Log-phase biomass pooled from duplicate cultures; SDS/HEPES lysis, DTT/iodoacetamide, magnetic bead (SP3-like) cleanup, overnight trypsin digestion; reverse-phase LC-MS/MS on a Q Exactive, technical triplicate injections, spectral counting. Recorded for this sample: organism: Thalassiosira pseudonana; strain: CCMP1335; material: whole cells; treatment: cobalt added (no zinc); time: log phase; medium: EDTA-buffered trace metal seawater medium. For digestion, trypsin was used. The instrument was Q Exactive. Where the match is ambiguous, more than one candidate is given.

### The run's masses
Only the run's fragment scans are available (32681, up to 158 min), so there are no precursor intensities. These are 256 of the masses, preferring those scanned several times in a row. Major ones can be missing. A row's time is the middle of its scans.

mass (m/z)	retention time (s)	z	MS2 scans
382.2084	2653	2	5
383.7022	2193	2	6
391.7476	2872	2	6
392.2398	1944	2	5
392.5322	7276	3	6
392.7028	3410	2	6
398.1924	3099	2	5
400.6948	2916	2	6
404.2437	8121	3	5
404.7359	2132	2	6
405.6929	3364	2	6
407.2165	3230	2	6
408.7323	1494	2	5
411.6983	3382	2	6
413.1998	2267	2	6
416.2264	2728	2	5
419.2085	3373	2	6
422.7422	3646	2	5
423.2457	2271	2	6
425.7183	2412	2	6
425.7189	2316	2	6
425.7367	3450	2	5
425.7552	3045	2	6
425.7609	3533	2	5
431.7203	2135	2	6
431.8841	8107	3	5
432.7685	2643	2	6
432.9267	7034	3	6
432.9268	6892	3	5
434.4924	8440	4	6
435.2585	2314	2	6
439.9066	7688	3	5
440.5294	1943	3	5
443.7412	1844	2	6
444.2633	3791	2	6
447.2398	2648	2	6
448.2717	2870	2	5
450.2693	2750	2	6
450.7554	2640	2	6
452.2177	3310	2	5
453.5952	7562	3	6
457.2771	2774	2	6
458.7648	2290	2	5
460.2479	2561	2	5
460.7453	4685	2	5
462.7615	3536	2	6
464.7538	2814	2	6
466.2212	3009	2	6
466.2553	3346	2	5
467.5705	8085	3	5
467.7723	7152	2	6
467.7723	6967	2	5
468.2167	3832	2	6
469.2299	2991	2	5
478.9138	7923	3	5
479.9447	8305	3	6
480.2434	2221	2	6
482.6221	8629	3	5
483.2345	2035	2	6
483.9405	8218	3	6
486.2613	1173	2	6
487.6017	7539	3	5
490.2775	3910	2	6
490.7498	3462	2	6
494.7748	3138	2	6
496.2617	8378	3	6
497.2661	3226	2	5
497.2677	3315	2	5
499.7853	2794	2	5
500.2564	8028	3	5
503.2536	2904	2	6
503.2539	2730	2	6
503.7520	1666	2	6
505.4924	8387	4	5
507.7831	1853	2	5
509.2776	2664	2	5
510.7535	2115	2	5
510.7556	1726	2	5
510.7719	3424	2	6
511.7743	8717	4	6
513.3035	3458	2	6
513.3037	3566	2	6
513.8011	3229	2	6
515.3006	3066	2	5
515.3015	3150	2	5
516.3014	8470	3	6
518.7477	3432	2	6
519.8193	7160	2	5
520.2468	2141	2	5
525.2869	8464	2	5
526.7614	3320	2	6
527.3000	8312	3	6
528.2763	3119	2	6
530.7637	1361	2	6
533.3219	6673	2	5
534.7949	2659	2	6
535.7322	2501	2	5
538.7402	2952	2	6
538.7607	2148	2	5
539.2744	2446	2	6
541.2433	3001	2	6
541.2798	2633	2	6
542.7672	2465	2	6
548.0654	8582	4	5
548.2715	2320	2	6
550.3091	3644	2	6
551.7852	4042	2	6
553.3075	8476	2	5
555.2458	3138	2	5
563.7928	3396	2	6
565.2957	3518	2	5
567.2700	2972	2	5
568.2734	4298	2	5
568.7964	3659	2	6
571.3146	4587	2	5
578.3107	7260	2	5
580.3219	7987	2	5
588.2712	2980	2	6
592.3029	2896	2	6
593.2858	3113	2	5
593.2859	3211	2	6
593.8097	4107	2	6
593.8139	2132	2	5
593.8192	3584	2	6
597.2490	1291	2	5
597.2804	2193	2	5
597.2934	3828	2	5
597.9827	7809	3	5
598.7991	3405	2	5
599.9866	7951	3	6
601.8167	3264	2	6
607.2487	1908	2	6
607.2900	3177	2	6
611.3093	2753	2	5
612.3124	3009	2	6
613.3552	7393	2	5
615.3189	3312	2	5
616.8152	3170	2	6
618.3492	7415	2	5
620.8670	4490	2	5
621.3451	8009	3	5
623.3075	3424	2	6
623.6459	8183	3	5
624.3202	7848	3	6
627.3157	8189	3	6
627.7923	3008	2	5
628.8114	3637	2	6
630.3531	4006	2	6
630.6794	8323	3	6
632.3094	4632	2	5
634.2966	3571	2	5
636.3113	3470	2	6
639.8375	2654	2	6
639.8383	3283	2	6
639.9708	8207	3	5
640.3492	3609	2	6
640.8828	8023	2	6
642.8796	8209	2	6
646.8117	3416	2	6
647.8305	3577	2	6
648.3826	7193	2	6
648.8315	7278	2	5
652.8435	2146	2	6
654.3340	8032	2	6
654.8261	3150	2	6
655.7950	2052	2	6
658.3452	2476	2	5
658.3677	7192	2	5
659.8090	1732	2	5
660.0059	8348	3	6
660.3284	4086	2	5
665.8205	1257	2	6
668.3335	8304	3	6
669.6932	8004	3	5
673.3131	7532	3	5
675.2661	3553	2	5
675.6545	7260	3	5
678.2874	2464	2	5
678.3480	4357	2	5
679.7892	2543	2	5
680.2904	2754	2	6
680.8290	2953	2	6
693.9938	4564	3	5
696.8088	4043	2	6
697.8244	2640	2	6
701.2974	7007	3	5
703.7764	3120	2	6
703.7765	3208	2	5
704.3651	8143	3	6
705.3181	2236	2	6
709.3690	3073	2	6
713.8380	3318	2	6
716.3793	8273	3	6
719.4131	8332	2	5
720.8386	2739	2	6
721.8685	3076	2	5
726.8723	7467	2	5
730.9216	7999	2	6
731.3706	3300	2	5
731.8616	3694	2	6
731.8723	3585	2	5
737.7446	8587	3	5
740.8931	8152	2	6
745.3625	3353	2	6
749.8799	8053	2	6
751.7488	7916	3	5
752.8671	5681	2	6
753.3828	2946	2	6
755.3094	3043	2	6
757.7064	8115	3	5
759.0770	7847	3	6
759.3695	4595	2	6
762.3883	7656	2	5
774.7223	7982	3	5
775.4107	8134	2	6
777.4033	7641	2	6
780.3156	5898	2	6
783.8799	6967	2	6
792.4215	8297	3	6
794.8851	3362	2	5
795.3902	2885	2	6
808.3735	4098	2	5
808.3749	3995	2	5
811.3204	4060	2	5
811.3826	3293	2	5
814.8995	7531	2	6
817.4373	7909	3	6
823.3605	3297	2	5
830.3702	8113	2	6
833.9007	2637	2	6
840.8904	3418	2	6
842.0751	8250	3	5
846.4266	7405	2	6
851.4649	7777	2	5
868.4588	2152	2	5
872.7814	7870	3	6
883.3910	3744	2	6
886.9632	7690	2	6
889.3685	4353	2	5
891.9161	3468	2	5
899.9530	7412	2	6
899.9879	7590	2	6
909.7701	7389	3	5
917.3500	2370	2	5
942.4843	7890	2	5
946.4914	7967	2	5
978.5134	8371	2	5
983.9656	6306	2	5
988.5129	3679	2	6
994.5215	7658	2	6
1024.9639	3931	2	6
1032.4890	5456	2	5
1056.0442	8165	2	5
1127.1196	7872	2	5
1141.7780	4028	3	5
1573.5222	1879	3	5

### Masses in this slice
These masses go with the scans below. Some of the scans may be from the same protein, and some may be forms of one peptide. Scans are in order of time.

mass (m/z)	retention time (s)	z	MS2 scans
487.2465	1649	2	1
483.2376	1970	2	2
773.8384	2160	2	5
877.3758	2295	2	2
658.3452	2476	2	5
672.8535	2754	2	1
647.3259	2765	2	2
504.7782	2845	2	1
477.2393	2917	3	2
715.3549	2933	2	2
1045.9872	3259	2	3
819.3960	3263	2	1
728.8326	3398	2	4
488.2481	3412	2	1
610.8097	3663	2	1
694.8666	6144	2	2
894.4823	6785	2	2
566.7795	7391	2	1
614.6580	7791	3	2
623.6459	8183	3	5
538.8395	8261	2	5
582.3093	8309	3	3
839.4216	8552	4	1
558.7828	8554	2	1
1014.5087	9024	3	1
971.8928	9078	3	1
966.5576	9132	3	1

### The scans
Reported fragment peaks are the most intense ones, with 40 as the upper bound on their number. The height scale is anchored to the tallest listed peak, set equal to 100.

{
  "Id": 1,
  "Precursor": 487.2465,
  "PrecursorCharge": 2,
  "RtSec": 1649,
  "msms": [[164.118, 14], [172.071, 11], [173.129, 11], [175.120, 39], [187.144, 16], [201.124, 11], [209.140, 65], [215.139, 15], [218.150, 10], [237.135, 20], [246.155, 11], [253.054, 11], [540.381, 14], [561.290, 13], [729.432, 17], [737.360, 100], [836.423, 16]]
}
Fragment annotation:
y1 +R 175.120
y2 +A 246.155
y7 737.360
y8 +V 836.423
b2 +HV 237.135
a2 209.140
Leading candidate: HVGFGTEAR - 0.98

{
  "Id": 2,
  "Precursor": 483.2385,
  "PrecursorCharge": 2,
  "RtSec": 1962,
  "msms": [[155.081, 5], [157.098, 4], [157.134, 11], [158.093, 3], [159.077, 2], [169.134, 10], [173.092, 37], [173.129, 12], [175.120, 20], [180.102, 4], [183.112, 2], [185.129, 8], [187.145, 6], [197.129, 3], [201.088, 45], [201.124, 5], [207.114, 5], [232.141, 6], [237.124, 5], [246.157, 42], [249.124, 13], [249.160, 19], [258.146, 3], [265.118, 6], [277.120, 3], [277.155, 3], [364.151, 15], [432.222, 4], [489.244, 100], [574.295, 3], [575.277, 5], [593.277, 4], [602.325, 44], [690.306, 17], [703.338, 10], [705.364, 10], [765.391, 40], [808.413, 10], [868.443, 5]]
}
Fragment annotation:
y1 +R 175.120
y2 +A 246.157
y4 +GE 432.222
y5 +G 489.244
y6 +L 602.325
y7 +Y 765.391
b2 +AE 201.088
b3 +Y 364.151
y1-NH3 158.093
a2 173.092
int. YL-CO 249.160
int. YL 277.155
Leading candidate: AEYLGGEAR - 0.99

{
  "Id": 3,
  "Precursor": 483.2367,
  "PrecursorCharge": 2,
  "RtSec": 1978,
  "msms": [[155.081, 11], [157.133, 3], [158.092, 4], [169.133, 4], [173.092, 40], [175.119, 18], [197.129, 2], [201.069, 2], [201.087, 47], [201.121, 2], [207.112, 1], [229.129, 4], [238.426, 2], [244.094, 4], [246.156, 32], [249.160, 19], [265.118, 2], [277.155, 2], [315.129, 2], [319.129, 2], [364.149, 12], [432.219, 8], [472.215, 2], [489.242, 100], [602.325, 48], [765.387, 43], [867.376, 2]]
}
The same precursor as scan 2 and at about the same time. The peaks in common include scan 2's b2, b3, y1, y2, y4, y5, y6 and y7.
Fragment annotation:
y1 +R 175.119
y2 +A 246.156
y4 +GE 432.219
y5 +G 489.242
y6 +L 602.325
y7 +Y 765.387
b2 +AE 201.087
b3 +Y 364.149
y1-NH3 158.092
y2-NH3 229.129
y5-NH3 472.215
a2 173.092
int. GGE 244.094
int. YL-CO 249.160
int. YL 277.155
int. GGEA 315.129
Leading candidate: AEYLGGEAR - 0.99

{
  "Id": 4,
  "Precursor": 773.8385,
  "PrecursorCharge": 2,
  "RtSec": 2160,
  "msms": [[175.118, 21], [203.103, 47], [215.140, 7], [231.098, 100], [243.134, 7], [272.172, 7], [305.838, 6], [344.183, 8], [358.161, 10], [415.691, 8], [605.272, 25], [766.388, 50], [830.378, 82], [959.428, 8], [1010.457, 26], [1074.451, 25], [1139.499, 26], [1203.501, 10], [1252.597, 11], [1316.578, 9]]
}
Fragment annotation:
y1 +R 175.118
y5 605.272
y7 +PQ 830.378
y7(2+) 415.691
y8 +E 959.428
y9 +D 1074.451
y10 +E 1203.501
y11 +I 1316.578
b2 +TE 231.098
b3 +I 344.183
y6-H2O(2+) 358.161
y7-CH4SO 766.388
y9-CH4SO 1010.457
y10-CH4SO 1139.499
a2 203.103
int. EI-CO 215.140
int. EI 243.134
Leading candidate: TEIEDEPQGPM[+15.9949]ER - 0.99

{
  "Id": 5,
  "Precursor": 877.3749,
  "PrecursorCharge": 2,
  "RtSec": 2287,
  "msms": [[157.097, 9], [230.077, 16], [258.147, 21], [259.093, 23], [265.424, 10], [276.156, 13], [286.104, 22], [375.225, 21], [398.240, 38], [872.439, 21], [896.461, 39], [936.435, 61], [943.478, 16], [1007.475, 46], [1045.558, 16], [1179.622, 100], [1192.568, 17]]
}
Fragment annotation:
y2 +EK 276.156
y3 +V 375.225
y8 936.435
y9 +A 1007.475
y2-H2O 258.147
y8-CH4SO 872.439
y9-CH4SO 943.478
b3-H2O 286.104
int. EE 259.093
Leading candidate: SSEEENAAGM[+15.9949]EVEVEK - 0.90

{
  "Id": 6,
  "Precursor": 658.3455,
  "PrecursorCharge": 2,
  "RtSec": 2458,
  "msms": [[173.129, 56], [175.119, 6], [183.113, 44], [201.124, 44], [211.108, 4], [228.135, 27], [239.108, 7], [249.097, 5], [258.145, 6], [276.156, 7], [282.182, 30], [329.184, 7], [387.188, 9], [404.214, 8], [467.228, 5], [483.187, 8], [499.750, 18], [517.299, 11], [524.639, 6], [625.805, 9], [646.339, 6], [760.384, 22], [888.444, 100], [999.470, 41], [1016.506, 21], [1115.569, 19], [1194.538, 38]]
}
Fragment annotation:
y2 +EK 276.156
y3 +Q 404.214
y4 +L 517.299
y5 +E 646.339
y6 +N 760.384
y8 +GA 888.444
y9 +Q 1016.506
y10 +V 1115.569
b2 +VT 201.124
y2-H2O 258.145
y3-NH3 387.188
y9-NH3 999.470
y9-H2O(2+) 499.750
b2-H2O 183.113
b3-H2O 282.182
a2 173.129
int. VQ 228.135
int. TVQ 329.184
Leading candidate: VTVQGANELQEK - 0.99

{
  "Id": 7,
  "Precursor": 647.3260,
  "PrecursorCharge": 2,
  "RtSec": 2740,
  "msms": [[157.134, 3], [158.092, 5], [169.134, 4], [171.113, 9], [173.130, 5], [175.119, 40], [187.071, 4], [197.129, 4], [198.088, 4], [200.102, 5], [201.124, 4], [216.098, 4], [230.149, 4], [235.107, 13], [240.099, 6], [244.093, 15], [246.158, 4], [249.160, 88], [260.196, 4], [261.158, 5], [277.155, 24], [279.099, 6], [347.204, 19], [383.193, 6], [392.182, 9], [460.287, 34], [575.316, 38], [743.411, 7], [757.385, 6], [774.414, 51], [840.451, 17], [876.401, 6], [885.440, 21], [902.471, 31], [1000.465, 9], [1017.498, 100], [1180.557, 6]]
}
Fragment annotation:
y1 +R 175.119
y2 +A 246.158
y3 +T 347.204
y4 +L 460.287
y5 +D 575.316
y7 +QA 774.414
y8 +Q 902.471
y9 +D 1017.498
y10 +Y 1180.557
b2 +LY 277.155
b3 +D 392.182
y1-NH3 158.092
y7-NH3 757.385
y8-NH3 885.440
y9-NH3 1000.465
a2 249.160
int. AD 187.071
int. QA 200.102
int. DQ-CO 216.098
int. DQ 244.093
int. YD 279.099
Leading candidate: LYDQQADLTAR - 0.99

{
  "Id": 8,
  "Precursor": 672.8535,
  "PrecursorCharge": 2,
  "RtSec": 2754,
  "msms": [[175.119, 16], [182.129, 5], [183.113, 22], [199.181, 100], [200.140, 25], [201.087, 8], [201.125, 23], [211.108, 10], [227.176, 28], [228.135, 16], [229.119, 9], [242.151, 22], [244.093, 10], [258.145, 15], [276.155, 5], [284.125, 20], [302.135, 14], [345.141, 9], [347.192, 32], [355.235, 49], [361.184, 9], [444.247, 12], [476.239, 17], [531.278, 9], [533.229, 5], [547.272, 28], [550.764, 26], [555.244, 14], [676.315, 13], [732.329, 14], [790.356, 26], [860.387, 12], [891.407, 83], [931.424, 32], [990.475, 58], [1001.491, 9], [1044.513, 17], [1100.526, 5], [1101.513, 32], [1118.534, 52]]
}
Fragment annotation:
y2 +EK 276.155
y3 +A 347.192
y4 +E 476.239
y5 +A 547.272
y6 +E 676.315
y7 +N 790.356
y8 +T 891.407
y9 +V 990.475
y10 +Q 1118.534
b2 +LI 227.176
b3 +Q 355.235
y2-H2O 258.145
y10-H2O 1100.526
y10-NH3 1101.513
y10-H2O(2+) 550.764
a2 199.181
int. VT-H2O 183.113
int. QV-CO 200.140
int. EA 201.087
int. VT 201.125
int. QV 228.135
int. IQ 242.151
int. NE 244.093
int. TNE 345.141
Leading candidate: LIQVTNEAEAEK - 0.99

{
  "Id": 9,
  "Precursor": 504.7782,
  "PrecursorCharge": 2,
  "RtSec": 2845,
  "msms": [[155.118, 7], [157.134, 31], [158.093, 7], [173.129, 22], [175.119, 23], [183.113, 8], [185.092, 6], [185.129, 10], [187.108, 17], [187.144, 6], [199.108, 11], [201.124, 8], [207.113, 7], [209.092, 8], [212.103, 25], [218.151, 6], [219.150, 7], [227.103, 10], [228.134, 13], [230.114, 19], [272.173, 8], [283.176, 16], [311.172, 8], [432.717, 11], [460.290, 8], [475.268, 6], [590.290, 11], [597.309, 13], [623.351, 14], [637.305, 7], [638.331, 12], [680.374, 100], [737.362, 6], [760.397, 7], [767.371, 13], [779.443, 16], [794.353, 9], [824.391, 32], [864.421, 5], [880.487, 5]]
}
Fragment annotation:
y1 +R 175.119
y4 +TAL 460.290
y5 +Y 623.351
y6 +G 680.374
y7 +V 779.443
y8 +T 880.487
b3 +GAT 230.114
y1-NH3 158.093
b3-H2O 212.103
b4-H2O 311.172
int. AL-CO 157.134
int. TV-CO 173.129
int. TV-H2O 183.113
int. AL 185.129
int. TV 201.124
Leading candidate: GATVGYTALR - 0.99

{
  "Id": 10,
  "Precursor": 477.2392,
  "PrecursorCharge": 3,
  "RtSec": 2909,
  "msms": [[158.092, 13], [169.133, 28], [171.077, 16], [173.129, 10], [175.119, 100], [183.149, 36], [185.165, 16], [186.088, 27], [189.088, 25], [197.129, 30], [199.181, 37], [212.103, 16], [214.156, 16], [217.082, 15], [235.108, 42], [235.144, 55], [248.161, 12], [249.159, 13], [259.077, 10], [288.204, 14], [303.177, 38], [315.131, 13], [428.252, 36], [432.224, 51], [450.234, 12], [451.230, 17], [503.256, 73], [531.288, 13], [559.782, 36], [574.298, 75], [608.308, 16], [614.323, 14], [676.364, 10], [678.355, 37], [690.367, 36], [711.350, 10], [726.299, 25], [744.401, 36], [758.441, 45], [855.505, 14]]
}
Fragment annotation:
y1 +R 175.119
y3 +GA 303.177
y4 +E 432.224
y5 +A 503.256
y6 +A 574.298
y8 +GL 744.401
b2 +AN 186.088
b3 +E 315.131
b9-NH3 726.299
a2 158.092
Leading candidate: ANEAASAAGLAAEGAR - 0.99

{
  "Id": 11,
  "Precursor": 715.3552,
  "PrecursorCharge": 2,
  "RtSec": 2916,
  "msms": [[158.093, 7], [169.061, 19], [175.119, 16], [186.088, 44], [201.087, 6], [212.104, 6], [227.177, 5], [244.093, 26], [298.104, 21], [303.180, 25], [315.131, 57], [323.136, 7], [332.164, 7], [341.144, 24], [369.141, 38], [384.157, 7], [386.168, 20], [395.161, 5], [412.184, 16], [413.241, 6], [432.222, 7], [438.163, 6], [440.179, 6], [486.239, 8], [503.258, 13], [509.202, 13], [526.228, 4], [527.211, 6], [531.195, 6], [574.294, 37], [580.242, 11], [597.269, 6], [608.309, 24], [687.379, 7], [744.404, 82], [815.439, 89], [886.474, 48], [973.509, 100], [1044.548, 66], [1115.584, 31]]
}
Same neutral mass as scan 10, in a different charge state and at about the same time. Shared peaks include scan 10's b2, b3, y1, y3, y4, y5, y6 and y8.
Fragment annotation:
y1 +R 175.119
y3 +GA 303.180
y4 +E 432.222
y5 +A 503.258
y6 +A 574.294
y7 +L 687.379
y8 +G 744.404
y9 +A 815.439
y10 +A 886.474
y11 +S 973.509
y12 +A 1044.548
y13 +A 1115.584
b2 +AN 186.088
b3 +E 315.131
b4 +A 386.168
b2-NH3 169.061
b3-NH3 298.104
b4-NH3 369.141
b5-NH3 440.179
b6-H2O 526.228
b6-NH3 527.211
b7-H2O 597.269
a2 158.093
int. EA 201.087
int. NE 244.093
Leading candidate: ANEAASAAGLAAEGAR - 0.99

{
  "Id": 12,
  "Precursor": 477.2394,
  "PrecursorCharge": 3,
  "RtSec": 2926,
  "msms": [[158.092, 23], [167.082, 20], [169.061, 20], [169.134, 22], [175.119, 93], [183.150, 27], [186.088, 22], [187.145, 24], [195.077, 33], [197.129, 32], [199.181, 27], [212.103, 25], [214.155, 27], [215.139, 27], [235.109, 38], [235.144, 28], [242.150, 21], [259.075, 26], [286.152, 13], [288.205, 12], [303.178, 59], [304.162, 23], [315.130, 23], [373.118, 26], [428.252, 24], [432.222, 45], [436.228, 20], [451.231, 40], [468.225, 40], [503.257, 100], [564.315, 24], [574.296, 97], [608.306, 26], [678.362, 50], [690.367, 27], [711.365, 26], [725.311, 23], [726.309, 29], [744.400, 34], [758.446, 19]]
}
Same neutral mass as scan 11, in a different charge state and at about the same time. The peaks in common include that scan's b2, b3, y1, y3, y4, y5, y6 and y8.
Fragment annotation:
y1 +R 175.119
y3 +GA 303.178
y4 +E 432.222
y5 +A 503.257
y6 +A 574.296
y8 +GL 744.400
b2 +AN 186.088
b3 +E 315.130
y3-NH3 286.152
b2-NH3 169.061
b9-NH3 726.309
a2 158.092
int. AGL 242.150
Leading candidate: ANEAASAAGLAAEGAR - 0.99

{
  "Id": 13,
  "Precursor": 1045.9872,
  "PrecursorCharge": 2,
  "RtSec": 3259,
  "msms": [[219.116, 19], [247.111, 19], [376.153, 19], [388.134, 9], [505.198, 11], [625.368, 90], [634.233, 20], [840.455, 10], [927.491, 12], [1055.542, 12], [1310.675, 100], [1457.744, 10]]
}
Fragment annotation:
y7 625.368
y10 +SGA 840.455
y11 +S 927.491
y13 +GA 1055.542
y16 +PSA 1310.675
y17 +F 1457.744
b2 +M[+15.9949]V 247.111
b3 +E 376.153
b4 +E 505.198
b5 +E 634.233
a2 219.116
int. EEE 388.134
Leading candidate: M[+15.9949]VEEEFPSAGASSGAPPAAAAK - 0.90

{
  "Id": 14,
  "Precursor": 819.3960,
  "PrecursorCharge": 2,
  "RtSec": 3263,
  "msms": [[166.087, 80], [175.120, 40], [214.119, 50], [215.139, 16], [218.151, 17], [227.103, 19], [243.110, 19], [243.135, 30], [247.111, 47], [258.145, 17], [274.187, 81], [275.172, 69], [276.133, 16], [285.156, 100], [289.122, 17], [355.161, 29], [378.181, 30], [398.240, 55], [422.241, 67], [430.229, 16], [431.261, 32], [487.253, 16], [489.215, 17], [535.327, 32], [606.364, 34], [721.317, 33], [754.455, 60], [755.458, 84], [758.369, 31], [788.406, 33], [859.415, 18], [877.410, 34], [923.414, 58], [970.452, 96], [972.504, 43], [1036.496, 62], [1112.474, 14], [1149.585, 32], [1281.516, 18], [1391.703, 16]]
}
Fragment annotation:
y2 +AK 218.151
y3 +G 275.172
y5 +GV 431.261
y9 923.414
y10 +L 1036.496
y11 +L 1149.585
y13 +NQ 1391.703
b2 +VM[+15.9949] 247.111
b4 +NQ 489.215
y3-NH3 258.145
y8-CH4SO 758.369
y9-CH4SO 859.415
y10-CH4SO 972.504
int. GVG 214.119
int. GVGA 285.156
Leading candidate: VM[+15.9949]NQLLTEM[+15.9949]DGVGAK - 0.95

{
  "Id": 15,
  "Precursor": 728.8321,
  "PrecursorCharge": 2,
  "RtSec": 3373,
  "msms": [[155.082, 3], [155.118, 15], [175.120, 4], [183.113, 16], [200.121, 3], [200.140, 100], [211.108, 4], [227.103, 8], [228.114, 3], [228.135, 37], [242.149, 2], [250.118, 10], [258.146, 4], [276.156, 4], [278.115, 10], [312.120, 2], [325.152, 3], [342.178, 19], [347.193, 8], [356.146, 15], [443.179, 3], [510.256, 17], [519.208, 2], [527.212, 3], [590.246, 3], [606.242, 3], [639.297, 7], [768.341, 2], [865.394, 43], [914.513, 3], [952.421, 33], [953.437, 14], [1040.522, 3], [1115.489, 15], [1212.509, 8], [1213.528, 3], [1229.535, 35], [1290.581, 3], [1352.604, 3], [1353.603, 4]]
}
Fragment annotation:
y2 +EK 276.156
y3 +A 347.193
y4 +Y 510.256
y5 +E 639.297
y6 +E 768.341
y7 +P 865.394
y8 +S 952.421
y9 +Y 1115.489
y10 +N 1229.535
b2 +NI 228.135
b3 +N 342.178
y2-H2O 258.146
y10-NH3 1212.509
b2-NH3 211.108
b3-NH3 325.152
a2 200.140
int. PE 227.103
int. NY-CO 250.118
int. NY 278.115
int. PEE 356.146
int. SPEE 443.179
int. PEEY 519.208
int. PEEYA 590.246
Leading candidate: NINYSPEEYAEK - 0.99

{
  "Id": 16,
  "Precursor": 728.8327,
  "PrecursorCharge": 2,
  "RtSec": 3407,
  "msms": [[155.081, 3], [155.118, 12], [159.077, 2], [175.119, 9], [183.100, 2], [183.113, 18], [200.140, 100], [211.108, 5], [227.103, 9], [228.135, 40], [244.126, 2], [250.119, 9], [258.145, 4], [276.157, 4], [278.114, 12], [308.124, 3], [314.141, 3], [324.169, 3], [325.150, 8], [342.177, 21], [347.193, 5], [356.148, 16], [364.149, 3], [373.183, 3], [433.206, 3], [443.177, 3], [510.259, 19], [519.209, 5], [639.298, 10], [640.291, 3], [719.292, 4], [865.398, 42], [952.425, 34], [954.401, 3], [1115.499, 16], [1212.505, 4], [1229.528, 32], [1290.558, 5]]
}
The same precursor as scan 15. The peaks in common include scan 15's y2, y3, y4, y5, y7, y8, y9 and y10.
Fragment annotation:
y2 +EK 276.157
y3 +A 347.193
y4 +Y 510.259
y5 +E 639.298
y7 +PE 865.398
y7(2+) 433.206
y8 +S 952.425
y9 +Y 1115.499
y10 +N 1229.528
b2 +NI 228.135
b3 +N 342.177
y2-H2O 258.145
y10-NH3 1212.505
b2-NH3 211.108
b3-H2O 324.169
b3-NH3 325.150
a2 200.140
int. PE 227.103
int. NY-CO 250.119
int. NY 278.114
int. PEE 356.148
int. EYA 364.149
int. SPEE 443.177
int. PEEY 519.209
int. PEEYAE 719.292
Leading candidate: NINYSPEEYAEK - 0.99

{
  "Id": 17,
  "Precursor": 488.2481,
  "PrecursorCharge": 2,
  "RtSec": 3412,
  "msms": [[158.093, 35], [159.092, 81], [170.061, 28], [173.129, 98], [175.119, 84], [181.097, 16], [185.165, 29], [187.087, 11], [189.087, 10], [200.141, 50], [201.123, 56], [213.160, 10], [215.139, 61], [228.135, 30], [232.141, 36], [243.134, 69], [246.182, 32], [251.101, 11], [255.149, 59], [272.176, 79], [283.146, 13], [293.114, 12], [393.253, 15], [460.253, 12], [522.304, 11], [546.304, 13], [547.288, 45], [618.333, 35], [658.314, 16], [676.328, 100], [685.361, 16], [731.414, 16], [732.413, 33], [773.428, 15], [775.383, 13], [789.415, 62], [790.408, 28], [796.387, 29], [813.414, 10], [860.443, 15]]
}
Fragment annotation:
y1 +R 175.119
y2 +G 232.141
y4 +VE 460.253
y5 +S 547.288
y6 +E 676.328
y7 +L 789.415
y1-NH3 158.093
y6-H2O 658.314
a2 272.176
Imm-W 159.092
Leading candidate: WLESVEGR - 0.99

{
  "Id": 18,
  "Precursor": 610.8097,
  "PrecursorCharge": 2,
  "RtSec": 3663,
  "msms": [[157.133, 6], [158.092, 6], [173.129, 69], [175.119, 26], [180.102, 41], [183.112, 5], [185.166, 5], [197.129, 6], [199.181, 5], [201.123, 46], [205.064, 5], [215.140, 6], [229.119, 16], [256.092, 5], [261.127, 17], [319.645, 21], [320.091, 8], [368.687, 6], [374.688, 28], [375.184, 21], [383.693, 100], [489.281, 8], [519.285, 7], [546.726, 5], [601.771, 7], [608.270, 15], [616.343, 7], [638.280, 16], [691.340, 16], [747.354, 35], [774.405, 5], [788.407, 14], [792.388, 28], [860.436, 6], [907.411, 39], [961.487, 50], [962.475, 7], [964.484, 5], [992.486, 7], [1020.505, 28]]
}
Fragment annotation:
y1 +R 175.119
y4 +NLS 489.281
y6 +SD 691.340
y7 +T 792.388
y8 +D 907.411
y9 +L 1020.505
b2 +SL 201.123
y1-NH3 158.092
b2-H2O 183.112
a2 173.129
Leading candidate: SLLDTSDNLSR - 0.99

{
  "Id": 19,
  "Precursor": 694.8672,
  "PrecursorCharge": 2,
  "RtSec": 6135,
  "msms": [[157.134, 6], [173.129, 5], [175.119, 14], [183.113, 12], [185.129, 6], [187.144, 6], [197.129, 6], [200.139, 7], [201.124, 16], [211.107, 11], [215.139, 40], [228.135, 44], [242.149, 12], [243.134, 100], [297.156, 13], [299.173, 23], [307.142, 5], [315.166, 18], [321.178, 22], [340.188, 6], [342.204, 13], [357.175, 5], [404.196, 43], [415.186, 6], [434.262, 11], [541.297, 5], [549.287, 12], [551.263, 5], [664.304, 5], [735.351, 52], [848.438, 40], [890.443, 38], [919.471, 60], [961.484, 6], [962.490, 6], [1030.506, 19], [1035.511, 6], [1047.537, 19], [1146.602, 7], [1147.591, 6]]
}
Fragment annotation:
y3 +SSK 321.178
y4 +I 434.262
y5 +D 549.287
y7 +AD 735.351
y8 +I 848.438
y9 +A 919.471
y10 +Q 1047.537
y11 +V 1146.602
b2 +LE 243.134
b3 +V 342.204
b5 +QA 541.297
y10-NH3 1030.506
a2 215.139
int. AI-CO 157.134
int. IS-CO 173.129
int. IS-H2O 183.113
int. AI 185.129
int. VQ-CO 200.139
int. IS 201.124
int. VQ 228.135
int. VQA 299.173
int. EVQ 357.175
int. IADD 415.186
Leading candidate: LEVQAIADDISSK - 0.99

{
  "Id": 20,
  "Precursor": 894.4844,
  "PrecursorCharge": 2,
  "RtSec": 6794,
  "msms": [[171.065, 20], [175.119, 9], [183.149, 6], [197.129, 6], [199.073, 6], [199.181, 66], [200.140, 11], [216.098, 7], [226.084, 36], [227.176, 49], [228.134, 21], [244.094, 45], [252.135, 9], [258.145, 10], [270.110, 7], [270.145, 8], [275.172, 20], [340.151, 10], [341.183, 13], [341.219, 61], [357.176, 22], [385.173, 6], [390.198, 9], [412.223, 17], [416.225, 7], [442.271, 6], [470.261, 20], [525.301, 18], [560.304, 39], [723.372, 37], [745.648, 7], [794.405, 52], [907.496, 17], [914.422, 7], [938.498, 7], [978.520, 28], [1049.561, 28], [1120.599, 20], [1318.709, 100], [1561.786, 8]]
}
Fragment annotation:
y2 +QK 275.172
y3 +D 390.198
y5 +GL 560.304
y6 +Y 723.372
y7 +A 794.405
y8 +I 907.496
y9 +A 978.520
y10 +A 1049.561
y11 +A 1120.599
y13 +PT 1318.709
y15 +NE 1561.786
b2 +II 227.176
b3 +N 341.219
b4 +E 470.261
y2-NH3 258.145
a2 199.181
int. IN-CO 200.140
int. NE-CO 216.098
int. NE-H2O 226.084
int. IN 228.134
int. NE 244.094
int. PTA-H2O 252.135
int. PTA 270.145
int. PTAA 341.183
int. INE 357.176
int. PTAAA 412.223
int. PTAAAI 525.301
Leading candidate: IINEPTAAAIAYGLDQK - 0.99

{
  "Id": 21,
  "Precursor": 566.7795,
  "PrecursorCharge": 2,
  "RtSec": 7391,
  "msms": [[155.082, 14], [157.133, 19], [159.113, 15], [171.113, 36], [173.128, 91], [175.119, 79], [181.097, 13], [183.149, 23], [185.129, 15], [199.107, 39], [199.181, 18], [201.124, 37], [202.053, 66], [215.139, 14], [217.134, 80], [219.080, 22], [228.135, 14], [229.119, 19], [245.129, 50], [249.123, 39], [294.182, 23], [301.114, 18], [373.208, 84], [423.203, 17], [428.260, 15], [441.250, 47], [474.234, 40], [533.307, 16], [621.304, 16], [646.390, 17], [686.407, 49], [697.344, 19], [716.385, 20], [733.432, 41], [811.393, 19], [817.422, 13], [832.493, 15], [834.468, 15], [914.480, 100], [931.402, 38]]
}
Fragment annotation:
y2 +FK 294.182
y3 +F 441.250
y5 +FQ 716.385
y6 +T 817.422
y7 +P 914.480
b2 +AM[+15.9949] 219.080
b2-CH4SO 155.082
Leading candidate: AM[+15.9949]PTFQFFK - 0.99

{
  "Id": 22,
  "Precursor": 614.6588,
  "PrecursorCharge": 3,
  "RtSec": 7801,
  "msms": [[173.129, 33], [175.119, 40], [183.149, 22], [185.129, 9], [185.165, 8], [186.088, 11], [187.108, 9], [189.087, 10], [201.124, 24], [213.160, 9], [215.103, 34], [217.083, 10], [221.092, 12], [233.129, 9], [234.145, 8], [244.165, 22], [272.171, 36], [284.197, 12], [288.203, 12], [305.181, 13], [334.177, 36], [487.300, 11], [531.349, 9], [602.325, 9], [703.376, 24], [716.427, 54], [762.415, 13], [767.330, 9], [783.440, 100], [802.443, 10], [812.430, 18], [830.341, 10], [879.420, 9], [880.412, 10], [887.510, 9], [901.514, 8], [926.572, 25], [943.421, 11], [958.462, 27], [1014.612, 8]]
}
Fragment annotation:
y1 +R 175.119
y4 +AIQ 487.300
y5 +D 602.325
y6 +T 703.376
y7 +V 802.443
y8 +V 901.514
Leading candidate: VVGQDEAIEVVTDAIQR - 0.90

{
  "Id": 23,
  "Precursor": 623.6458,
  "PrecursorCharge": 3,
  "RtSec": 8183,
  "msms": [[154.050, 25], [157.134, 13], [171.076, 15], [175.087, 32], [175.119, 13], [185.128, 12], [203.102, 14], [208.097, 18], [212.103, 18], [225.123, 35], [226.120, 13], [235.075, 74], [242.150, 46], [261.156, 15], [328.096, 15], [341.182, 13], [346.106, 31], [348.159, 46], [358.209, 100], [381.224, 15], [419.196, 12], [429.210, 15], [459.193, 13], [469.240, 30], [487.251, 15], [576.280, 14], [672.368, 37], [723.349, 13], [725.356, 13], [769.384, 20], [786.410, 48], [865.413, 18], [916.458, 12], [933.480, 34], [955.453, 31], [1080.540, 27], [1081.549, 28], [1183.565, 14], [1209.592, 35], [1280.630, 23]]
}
Fragment annotation:
y2 +NK 261.156
y3 +P 358.209
y4 +E 487.251
y6 +GK 672.368
y7 +N 786.410
y8 +F 933.480
y9 +F 1080.540
y10 +E 1209.592
y11 +A 1280.630
b2 +IQ 242.150
y3-NH3 341.182
y4-H2O 469.240
y7-NH3 769.384
y8-NH3 916.458
b2-NH3 225.123
b4-NH3 459.193
int. LA-CO 157.134
int. LA 185.128
int. PN 212.103
int. SM[+15.9949] 235.075
int. SM[+15.9949]L 348.159
int. SM[+15.9949]LA 419.196
int. NGKE 429.210
y9 M+1 1081.549
Leading candidate: IQSM[+15.9949]LAEFFNGKEPNK - 0.99

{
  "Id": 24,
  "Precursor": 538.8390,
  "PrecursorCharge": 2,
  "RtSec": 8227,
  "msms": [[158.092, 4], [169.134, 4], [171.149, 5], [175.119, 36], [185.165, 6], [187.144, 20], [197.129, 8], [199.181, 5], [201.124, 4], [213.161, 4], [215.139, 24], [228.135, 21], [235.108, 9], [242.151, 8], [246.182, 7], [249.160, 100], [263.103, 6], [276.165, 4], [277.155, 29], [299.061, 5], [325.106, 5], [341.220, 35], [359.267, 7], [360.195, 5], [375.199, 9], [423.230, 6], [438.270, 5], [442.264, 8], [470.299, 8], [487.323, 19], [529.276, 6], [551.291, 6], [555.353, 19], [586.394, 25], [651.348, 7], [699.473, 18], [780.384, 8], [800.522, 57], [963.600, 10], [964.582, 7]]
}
Fragment annotation:
y2 +VK 246.182
y3 +L 359.267
y4 +Q 487.323
y5 +V 586.394
y6 +L 699.473
y7 +T 800.522
y8 +Y 963.600
b2 +LY 277.155
y4-NH3 470.299
b3-H2O 360.195
a2 249.160
int. LV-CO 185.165
int. TL-CO 187.144
int. TL-H2O 197.129
int. LV 213.161
int. TL 215.139
int. VQ 228.135
int. QL 242.151
int. LVQ 341.220
int. TLVQ 442.264
Leading candidate: LYTLVQLVK - 0.99

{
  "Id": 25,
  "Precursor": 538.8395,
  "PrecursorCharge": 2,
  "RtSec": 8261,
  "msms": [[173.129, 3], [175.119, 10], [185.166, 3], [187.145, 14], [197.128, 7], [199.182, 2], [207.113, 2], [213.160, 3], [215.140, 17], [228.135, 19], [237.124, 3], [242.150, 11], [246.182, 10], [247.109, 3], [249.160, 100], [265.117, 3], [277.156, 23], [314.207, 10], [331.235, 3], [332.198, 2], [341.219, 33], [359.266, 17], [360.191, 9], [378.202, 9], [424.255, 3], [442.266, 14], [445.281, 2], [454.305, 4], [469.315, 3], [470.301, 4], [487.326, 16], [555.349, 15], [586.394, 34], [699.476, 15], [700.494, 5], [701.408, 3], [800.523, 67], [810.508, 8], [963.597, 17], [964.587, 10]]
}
Same precursor as scan 24. Shared peaks include scan 24's b2, y2, y3, y4, y5, y6, y7 and y8.
Fragment annotation:
y2 +VK 246.182
y3 +L 359.266
y4 +Q 487.326
y5 +V 586.394
y6 +L 699.476
y7 +T 800.523
y8 +Y 963.597
b2 +LY 277.156
b3 +T 378.202
y4-H2O 469.315
y4-NH3 470.301
b3-H2O 360.191
a2 249.160
int. LV-CO 185.166
int. TL-CO 187.145
int. TL-H2O 197.128
int. LV 213.160
int. TL 215.140
int. VQ 228.135
int. YT-CO 237.124
int. QL 242.150
int. YT-H2O 247.109
int. YT 265.117
int. TLV 314.207
int. LVQ 341.219
int. TLVQ 442.266
int. LVQL 454.305
Leading candidate: LYTLVQLVK - 0.99

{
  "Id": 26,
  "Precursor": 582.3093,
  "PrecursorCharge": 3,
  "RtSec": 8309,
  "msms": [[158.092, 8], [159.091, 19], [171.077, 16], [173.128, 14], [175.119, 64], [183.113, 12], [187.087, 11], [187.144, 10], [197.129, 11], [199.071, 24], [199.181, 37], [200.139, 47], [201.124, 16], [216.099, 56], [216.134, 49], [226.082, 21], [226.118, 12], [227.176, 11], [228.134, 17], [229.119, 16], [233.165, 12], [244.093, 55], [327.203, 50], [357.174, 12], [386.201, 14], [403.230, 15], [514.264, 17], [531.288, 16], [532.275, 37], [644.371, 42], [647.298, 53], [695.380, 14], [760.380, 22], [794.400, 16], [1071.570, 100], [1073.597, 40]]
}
Fragment annotation:
y1 +R 175.119
y3 +ID 403.230
y4 +E 532.275
y5 +D 647.298
y6 +L 760.380
y9 +PTI 1071.570
b2 +NE 244.093
b3 +L 357.174
y1-NH3 158.092
y3-NH3 386.201
y4-H2O 514.264
b2-H2O 226.082
a2 216.099
int. IL-CO 199.181
int. LD-CO 201.124
int. SK 216.134
int. IL 227.176
int. LD 229.119
int. KPT 327.203
Leading candidate: NELTSKPTILDEIDR isolated at M+1 - 0.75 / NEITSKPTILDEIDR isolated at M+1 - 0.20
I/L variants: identical fragment masses.

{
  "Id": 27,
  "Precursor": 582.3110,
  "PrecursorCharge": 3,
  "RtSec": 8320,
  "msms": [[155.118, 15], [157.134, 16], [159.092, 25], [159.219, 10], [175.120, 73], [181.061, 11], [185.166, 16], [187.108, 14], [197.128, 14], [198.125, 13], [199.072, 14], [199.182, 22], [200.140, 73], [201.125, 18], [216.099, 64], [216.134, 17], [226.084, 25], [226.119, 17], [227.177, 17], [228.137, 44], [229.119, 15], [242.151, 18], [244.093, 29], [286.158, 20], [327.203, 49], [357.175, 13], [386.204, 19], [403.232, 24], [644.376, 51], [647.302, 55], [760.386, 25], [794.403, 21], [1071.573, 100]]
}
Fragment annotation:
y1 +R 175.120
y3 +ID 403.232
y5 +DE 647.302
y6 +L 760.386
y9 +PTI 1071.573
b2 +NE 244.093
b3 +L 357.175
y3-NH3 386.204
b2-H2O 226.084
a2 216.099
int. SK-H2O 198.125
int. IL-CO 199.182
int. LD-CO 201.125
int. SK 216.134
int. IL 227.177
int. LD 229.119
int. KPT 327.203
Leading candidate: NELTSKPTILDEIDR isolated at M+1 - 0.75 / NEITSKPTILDEIDR isolated at M+1 - 0.20
I/L variants: identical fragment masses.

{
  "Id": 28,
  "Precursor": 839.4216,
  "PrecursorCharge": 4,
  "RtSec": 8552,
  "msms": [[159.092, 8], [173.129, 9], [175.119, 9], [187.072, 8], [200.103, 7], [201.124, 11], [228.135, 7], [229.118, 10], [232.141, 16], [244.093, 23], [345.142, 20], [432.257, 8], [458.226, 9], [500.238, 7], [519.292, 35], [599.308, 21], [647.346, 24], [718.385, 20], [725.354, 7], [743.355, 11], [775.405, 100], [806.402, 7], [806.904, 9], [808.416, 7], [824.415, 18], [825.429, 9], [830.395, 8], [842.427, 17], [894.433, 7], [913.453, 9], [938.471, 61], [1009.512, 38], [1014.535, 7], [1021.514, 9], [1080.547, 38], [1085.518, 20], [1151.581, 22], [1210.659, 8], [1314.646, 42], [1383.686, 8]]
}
Fragment annotation:
y1 +R 175.119
y2 +G 232.141
y4 +SL 432.257
y5 +S 519.292
y6 +Q 647.346
y7 +A 718.385
y8 +G 775.405
y9 +Y 938.471
y10 +A 1009.512
y11 +A 1080.547
y12 +A 1151.581
y13 +Y 1314.646
b5 500.238
b6 +V 599.308
b8 +GS 743.355
b9 +V 842.427
b10 +A 913.453
b12 +GD 1085.518
b15 +AQV 1383.686
b8-H2O 725.354
b9-H2O 824.415
int. SL-CO 173.129
int. GE 187.072
int. AQ 200.103
int. SL 201.124
int. QV 228.135
int. EV 229.118
int. DQ 244.093
int. TDQ 345.142
int. LTDQ 458.226
Leading candidate: LAGEEVGSVAGDAQVSLTDQIYAAAYGAQSSLGR - 0.99

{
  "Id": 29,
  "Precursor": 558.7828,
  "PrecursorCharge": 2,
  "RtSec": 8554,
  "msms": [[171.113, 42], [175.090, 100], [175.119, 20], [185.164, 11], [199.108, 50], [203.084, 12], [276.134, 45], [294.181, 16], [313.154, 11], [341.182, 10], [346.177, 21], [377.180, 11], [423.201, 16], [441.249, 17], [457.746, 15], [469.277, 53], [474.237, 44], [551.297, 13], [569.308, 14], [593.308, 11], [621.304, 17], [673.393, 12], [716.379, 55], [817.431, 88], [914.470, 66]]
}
Compared with scan 21, this peptide measures about 15.99 Da lighter. Recurring here: scan 21's y2, y3, y5, y6 and y7. Moved by the same mass: scan 21's b2 to 203.084.
Fragment annotation:
y2 +FK 294.181
y3 +F 441.249
y4 +Q 569.308
y5 +F 716.379
y6 +T 817.431
y7 +P 914.470
y7(2+) 457.746
b2 +AM 203.084
y4-H2O 551.297
a2 175.090
int. PT-CO 171.113
int. PT 199.108
int. FQ 276.134
int. PTF 346.177
int. TFQ 377.180
int. FQF 423.201
int. PTFQ 474.237
int. PTFQF 621.304
Leading candidate: AMPTFQFFK - 0.99

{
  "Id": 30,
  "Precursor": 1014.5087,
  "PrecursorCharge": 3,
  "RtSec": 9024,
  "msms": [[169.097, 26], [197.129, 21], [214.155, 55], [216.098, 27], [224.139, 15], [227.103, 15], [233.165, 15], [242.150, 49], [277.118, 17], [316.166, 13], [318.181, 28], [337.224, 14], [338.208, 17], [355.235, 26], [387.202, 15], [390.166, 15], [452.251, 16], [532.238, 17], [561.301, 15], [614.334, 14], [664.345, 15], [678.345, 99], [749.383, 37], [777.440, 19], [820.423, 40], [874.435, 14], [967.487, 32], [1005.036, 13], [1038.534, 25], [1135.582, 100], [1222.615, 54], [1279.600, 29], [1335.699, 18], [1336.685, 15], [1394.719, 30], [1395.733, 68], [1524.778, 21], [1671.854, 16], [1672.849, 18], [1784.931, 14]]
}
Fragment annotation:
y4 452.251
y6 +PE 678.345
y7 +A 749.383
y8 +A 820.423
y9 +F 967.487
y10 +A 1038.534
y11 +P 1135.582
y12 +S 1222.615
y13 +L 1335.699
b3 +GLF 318.181
b6 +FQA 664.345
b7 +L 777.440
b12 1279.600
b8-NH3 874.435
int. PA 169.097
int. QL-CO 214.155
int. SQ 216.098
int. PE 227.103
int. QL 242.150
int. PAF 316.166
int. PAFA 387.202
int. PEY 390.166
int. PEYAA 532.238
Leading candidate: GLFFQALNSGEDIVSQLSPAFAAPEYAAK - 0.90

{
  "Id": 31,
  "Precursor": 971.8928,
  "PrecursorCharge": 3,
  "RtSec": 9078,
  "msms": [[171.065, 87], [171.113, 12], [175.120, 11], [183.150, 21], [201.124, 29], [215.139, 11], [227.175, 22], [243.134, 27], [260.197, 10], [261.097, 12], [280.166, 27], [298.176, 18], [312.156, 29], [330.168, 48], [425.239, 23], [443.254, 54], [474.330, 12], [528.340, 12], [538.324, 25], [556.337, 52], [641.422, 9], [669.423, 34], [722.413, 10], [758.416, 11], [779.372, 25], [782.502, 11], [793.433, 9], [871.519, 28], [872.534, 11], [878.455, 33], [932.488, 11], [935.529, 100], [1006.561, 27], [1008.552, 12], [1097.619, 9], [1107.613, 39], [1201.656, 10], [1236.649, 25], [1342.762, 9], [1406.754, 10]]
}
Fragment annotation:
y2 +IK 260.197
y4 +TL 474.330
y6 +M[+15.9949]T 722.413
y9 +GGV 935.529
y10 +A 1006.561
y11 +T 1107.613
y12 +E 1236.649
y14 +GL 1406.754
b2 +LS 201.124
b3 +E 330.168
b4 +L 443.254
b5 +L 556.337
b6 +L 669.423
b7 +L 782.502
y14-CH4SO 1342.762
b3-H2O 312.156
b4-H2O 425.239
b5-H2O 538.324
a5 528.340
a6 641.422
int. LG 171.113
int. TL 215.139
int. LL 227.175
int. EL 243.134
int. VTP-H2O 280.166
int. VTP 298.176
Leading candidate: LSELLLLDVTPLSLGLETAGGVM[+15.9949]TTLIK - 0.99

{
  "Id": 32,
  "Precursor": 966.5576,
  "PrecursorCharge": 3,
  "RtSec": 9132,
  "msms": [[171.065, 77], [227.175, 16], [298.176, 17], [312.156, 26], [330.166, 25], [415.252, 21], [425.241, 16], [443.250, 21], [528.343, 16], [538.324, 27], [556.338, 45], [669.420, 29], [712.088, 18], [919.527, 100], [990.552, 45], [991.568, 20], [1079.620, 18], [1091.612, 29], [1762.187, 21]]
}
Against scan 31, the neutral mass is about 16.01 Da lighter. Shared peaks include that scan's b3, b4, b5 and b6. Moved by the same mass: scan 31's y9 to 919.527, y10 to 990.552, y11 to 1091.612.
Fragment annotation:
y9 919.527
y10 +A 990.552
y11 +T 1091.612
b3 +LSE 330.166
b4 +L 443.250
b5 +L 556.338
b6 +L 669.420
b3-H2O 312.156
b4-H2O 425.241
b5-H2O 538.324
b10-H2O 1079.620
a5 528.343
int. LL 227.175
int. VTP 298.176
Leading candidate: LSELLLLDVTPLSLGLETAGGVMTTLIK - 0.90

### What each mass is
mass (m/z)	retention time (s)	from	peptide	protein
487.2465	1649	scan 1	HVGFGTEAR	ABC transporter (B8BYH1)
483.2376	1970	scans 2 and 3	AEYLGGEAR	Peptidase M16 N-terminal domain-containing protein (B8C5T0)
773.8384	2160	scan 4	TEIEDEPQGPM[+15.9949]ER	Uncharacterized protein (B8BV44)
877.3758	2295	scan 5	SSEEENAAGM[+15.9949]EVEVEK	CLPB2
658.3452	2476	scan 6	VTVQGANELQEK	CLPB2
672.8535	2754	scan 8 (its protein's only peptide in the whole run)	LIQVTNEAEAEK	Band 7 domain-containing protein (B8BUQ9) (rests on one peptide)
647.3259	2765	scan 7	LYDQQADLTAR	CLPB2
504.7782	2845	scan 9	GATVGYTALR	Peptidase M16 N-terminal domain-containing protein (B8C5T0)
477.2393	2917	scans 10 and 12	ANEAASAAGLAAEGAR	Uncharacterized protein (B8BV44)
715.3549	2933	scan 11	ANEAASAAGLAAEGAR	Uncharacterized protein (B8BV44)
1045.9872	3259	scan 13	M[+15.9949]VEEEFPSAGASSGAPPAAAAK	Peptidase M16 N-terminal domain-containing protein (B8C5T0)
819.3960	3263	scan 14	VM[+15.9949]NQLLTEM[+15.9949]DGVGAK	Cell division cycle protein 48 (B8BPW0)
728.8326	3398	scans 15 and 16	NINYSPEEYAEK	Lhca2
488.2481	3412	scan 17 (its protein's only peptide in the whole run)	WLESVEGR	Signal peptidase complex subunit 1 (B8C1V5) (rests on one peptide)
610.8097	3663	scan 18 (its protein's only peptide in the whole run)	SLLDTSDNLSR	GrpE protein homolog (B8BZM1) (rests on one peptide)
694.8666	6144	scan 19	LEVQAIADDISSK	petB
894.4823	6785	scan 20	IINEPTAAAIAYGLDQK	hsp70
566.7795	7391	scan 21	AM[+15.9949]PTFQFFK	Thioredoxin (B8C830)
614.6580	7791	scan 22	VVGQDEAIEVVTDAIQR	CLPB2
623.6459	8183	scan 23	IQSM[+15.9949]LAEFFNGKEPNK	hsp70
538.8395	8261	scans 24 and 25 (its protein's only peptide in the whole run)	LYTLVQLVK	60S ribosomal protein L31 (B8BUM0) (rests on one peptide)
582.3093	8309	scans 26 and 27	NELTSKPTILDEIDR isolated at M+1 (I or L uncertain)	CLPB2
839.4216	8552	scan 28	LAGEEVGSVAGDAQVSLTDQIYAAAYGAQSSLGR	Peptidase M16 N-terminal domain-containing protein (B8C5T0)
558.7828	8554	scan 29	AMPTFQFFK	Thioredoxin (B8C830)
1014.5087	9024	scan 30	GLFFQALNSGEDIVSQLSPAFAAPEYAAK	Lhca2
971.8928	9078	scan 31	LSELLLLDVTPLSLGLETAGGVM[+15.9949]TTLIK	hsp70
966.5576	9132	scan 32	LSELLLLDVTPLSLGLETAGGVMTTLIK	hsp70

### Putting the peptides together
- Scans 2, 3, 9, 13 and 28: 4 peptides of Peptidase M16 N-terminal domain-containing protein (THAPSDRAFT_23111, B8C5T0, Thalassiosira pseudonana). These scans cover residues 123-132, 159-192 and 233-263 of its 426 residues.
- Scans 4, 10, 11 and 12: 2 peptides of Uncharacterized protein (THAPSDRAFT_2705, B8BV44, Thalassiosira pseudonana). These scans cover residues 254-269 and 341-353 of its 683 residues.
- Scans 5, 6, 7, 22, 26 and 27: 5 peptides of Member of the clp superfamily, regulatory beta subunit (CLPB2, B8CFD1, Thalassiosira pseudonana). These scans cover residues 424-438, 476-486, 492-503, 543-558 and 603-619 of its 916 residues.
- Scans 15, 16 and 30: 2 peptides of Fucoxanthin chl a/c protein, lhca clade (Lhca2, B8BUU4, Thalassiosira pseudonana). These scans cover residues 185-196 and 213-241 of its 250 residues.
- Scans 20, 23, 31 and 32: 3 peptides of Heat shock protein 70 (hsp70, B8C635, Thalassiosira pseudonana). These scans cover residues 175-191, 348-363 and 391-418 of its 653 residues.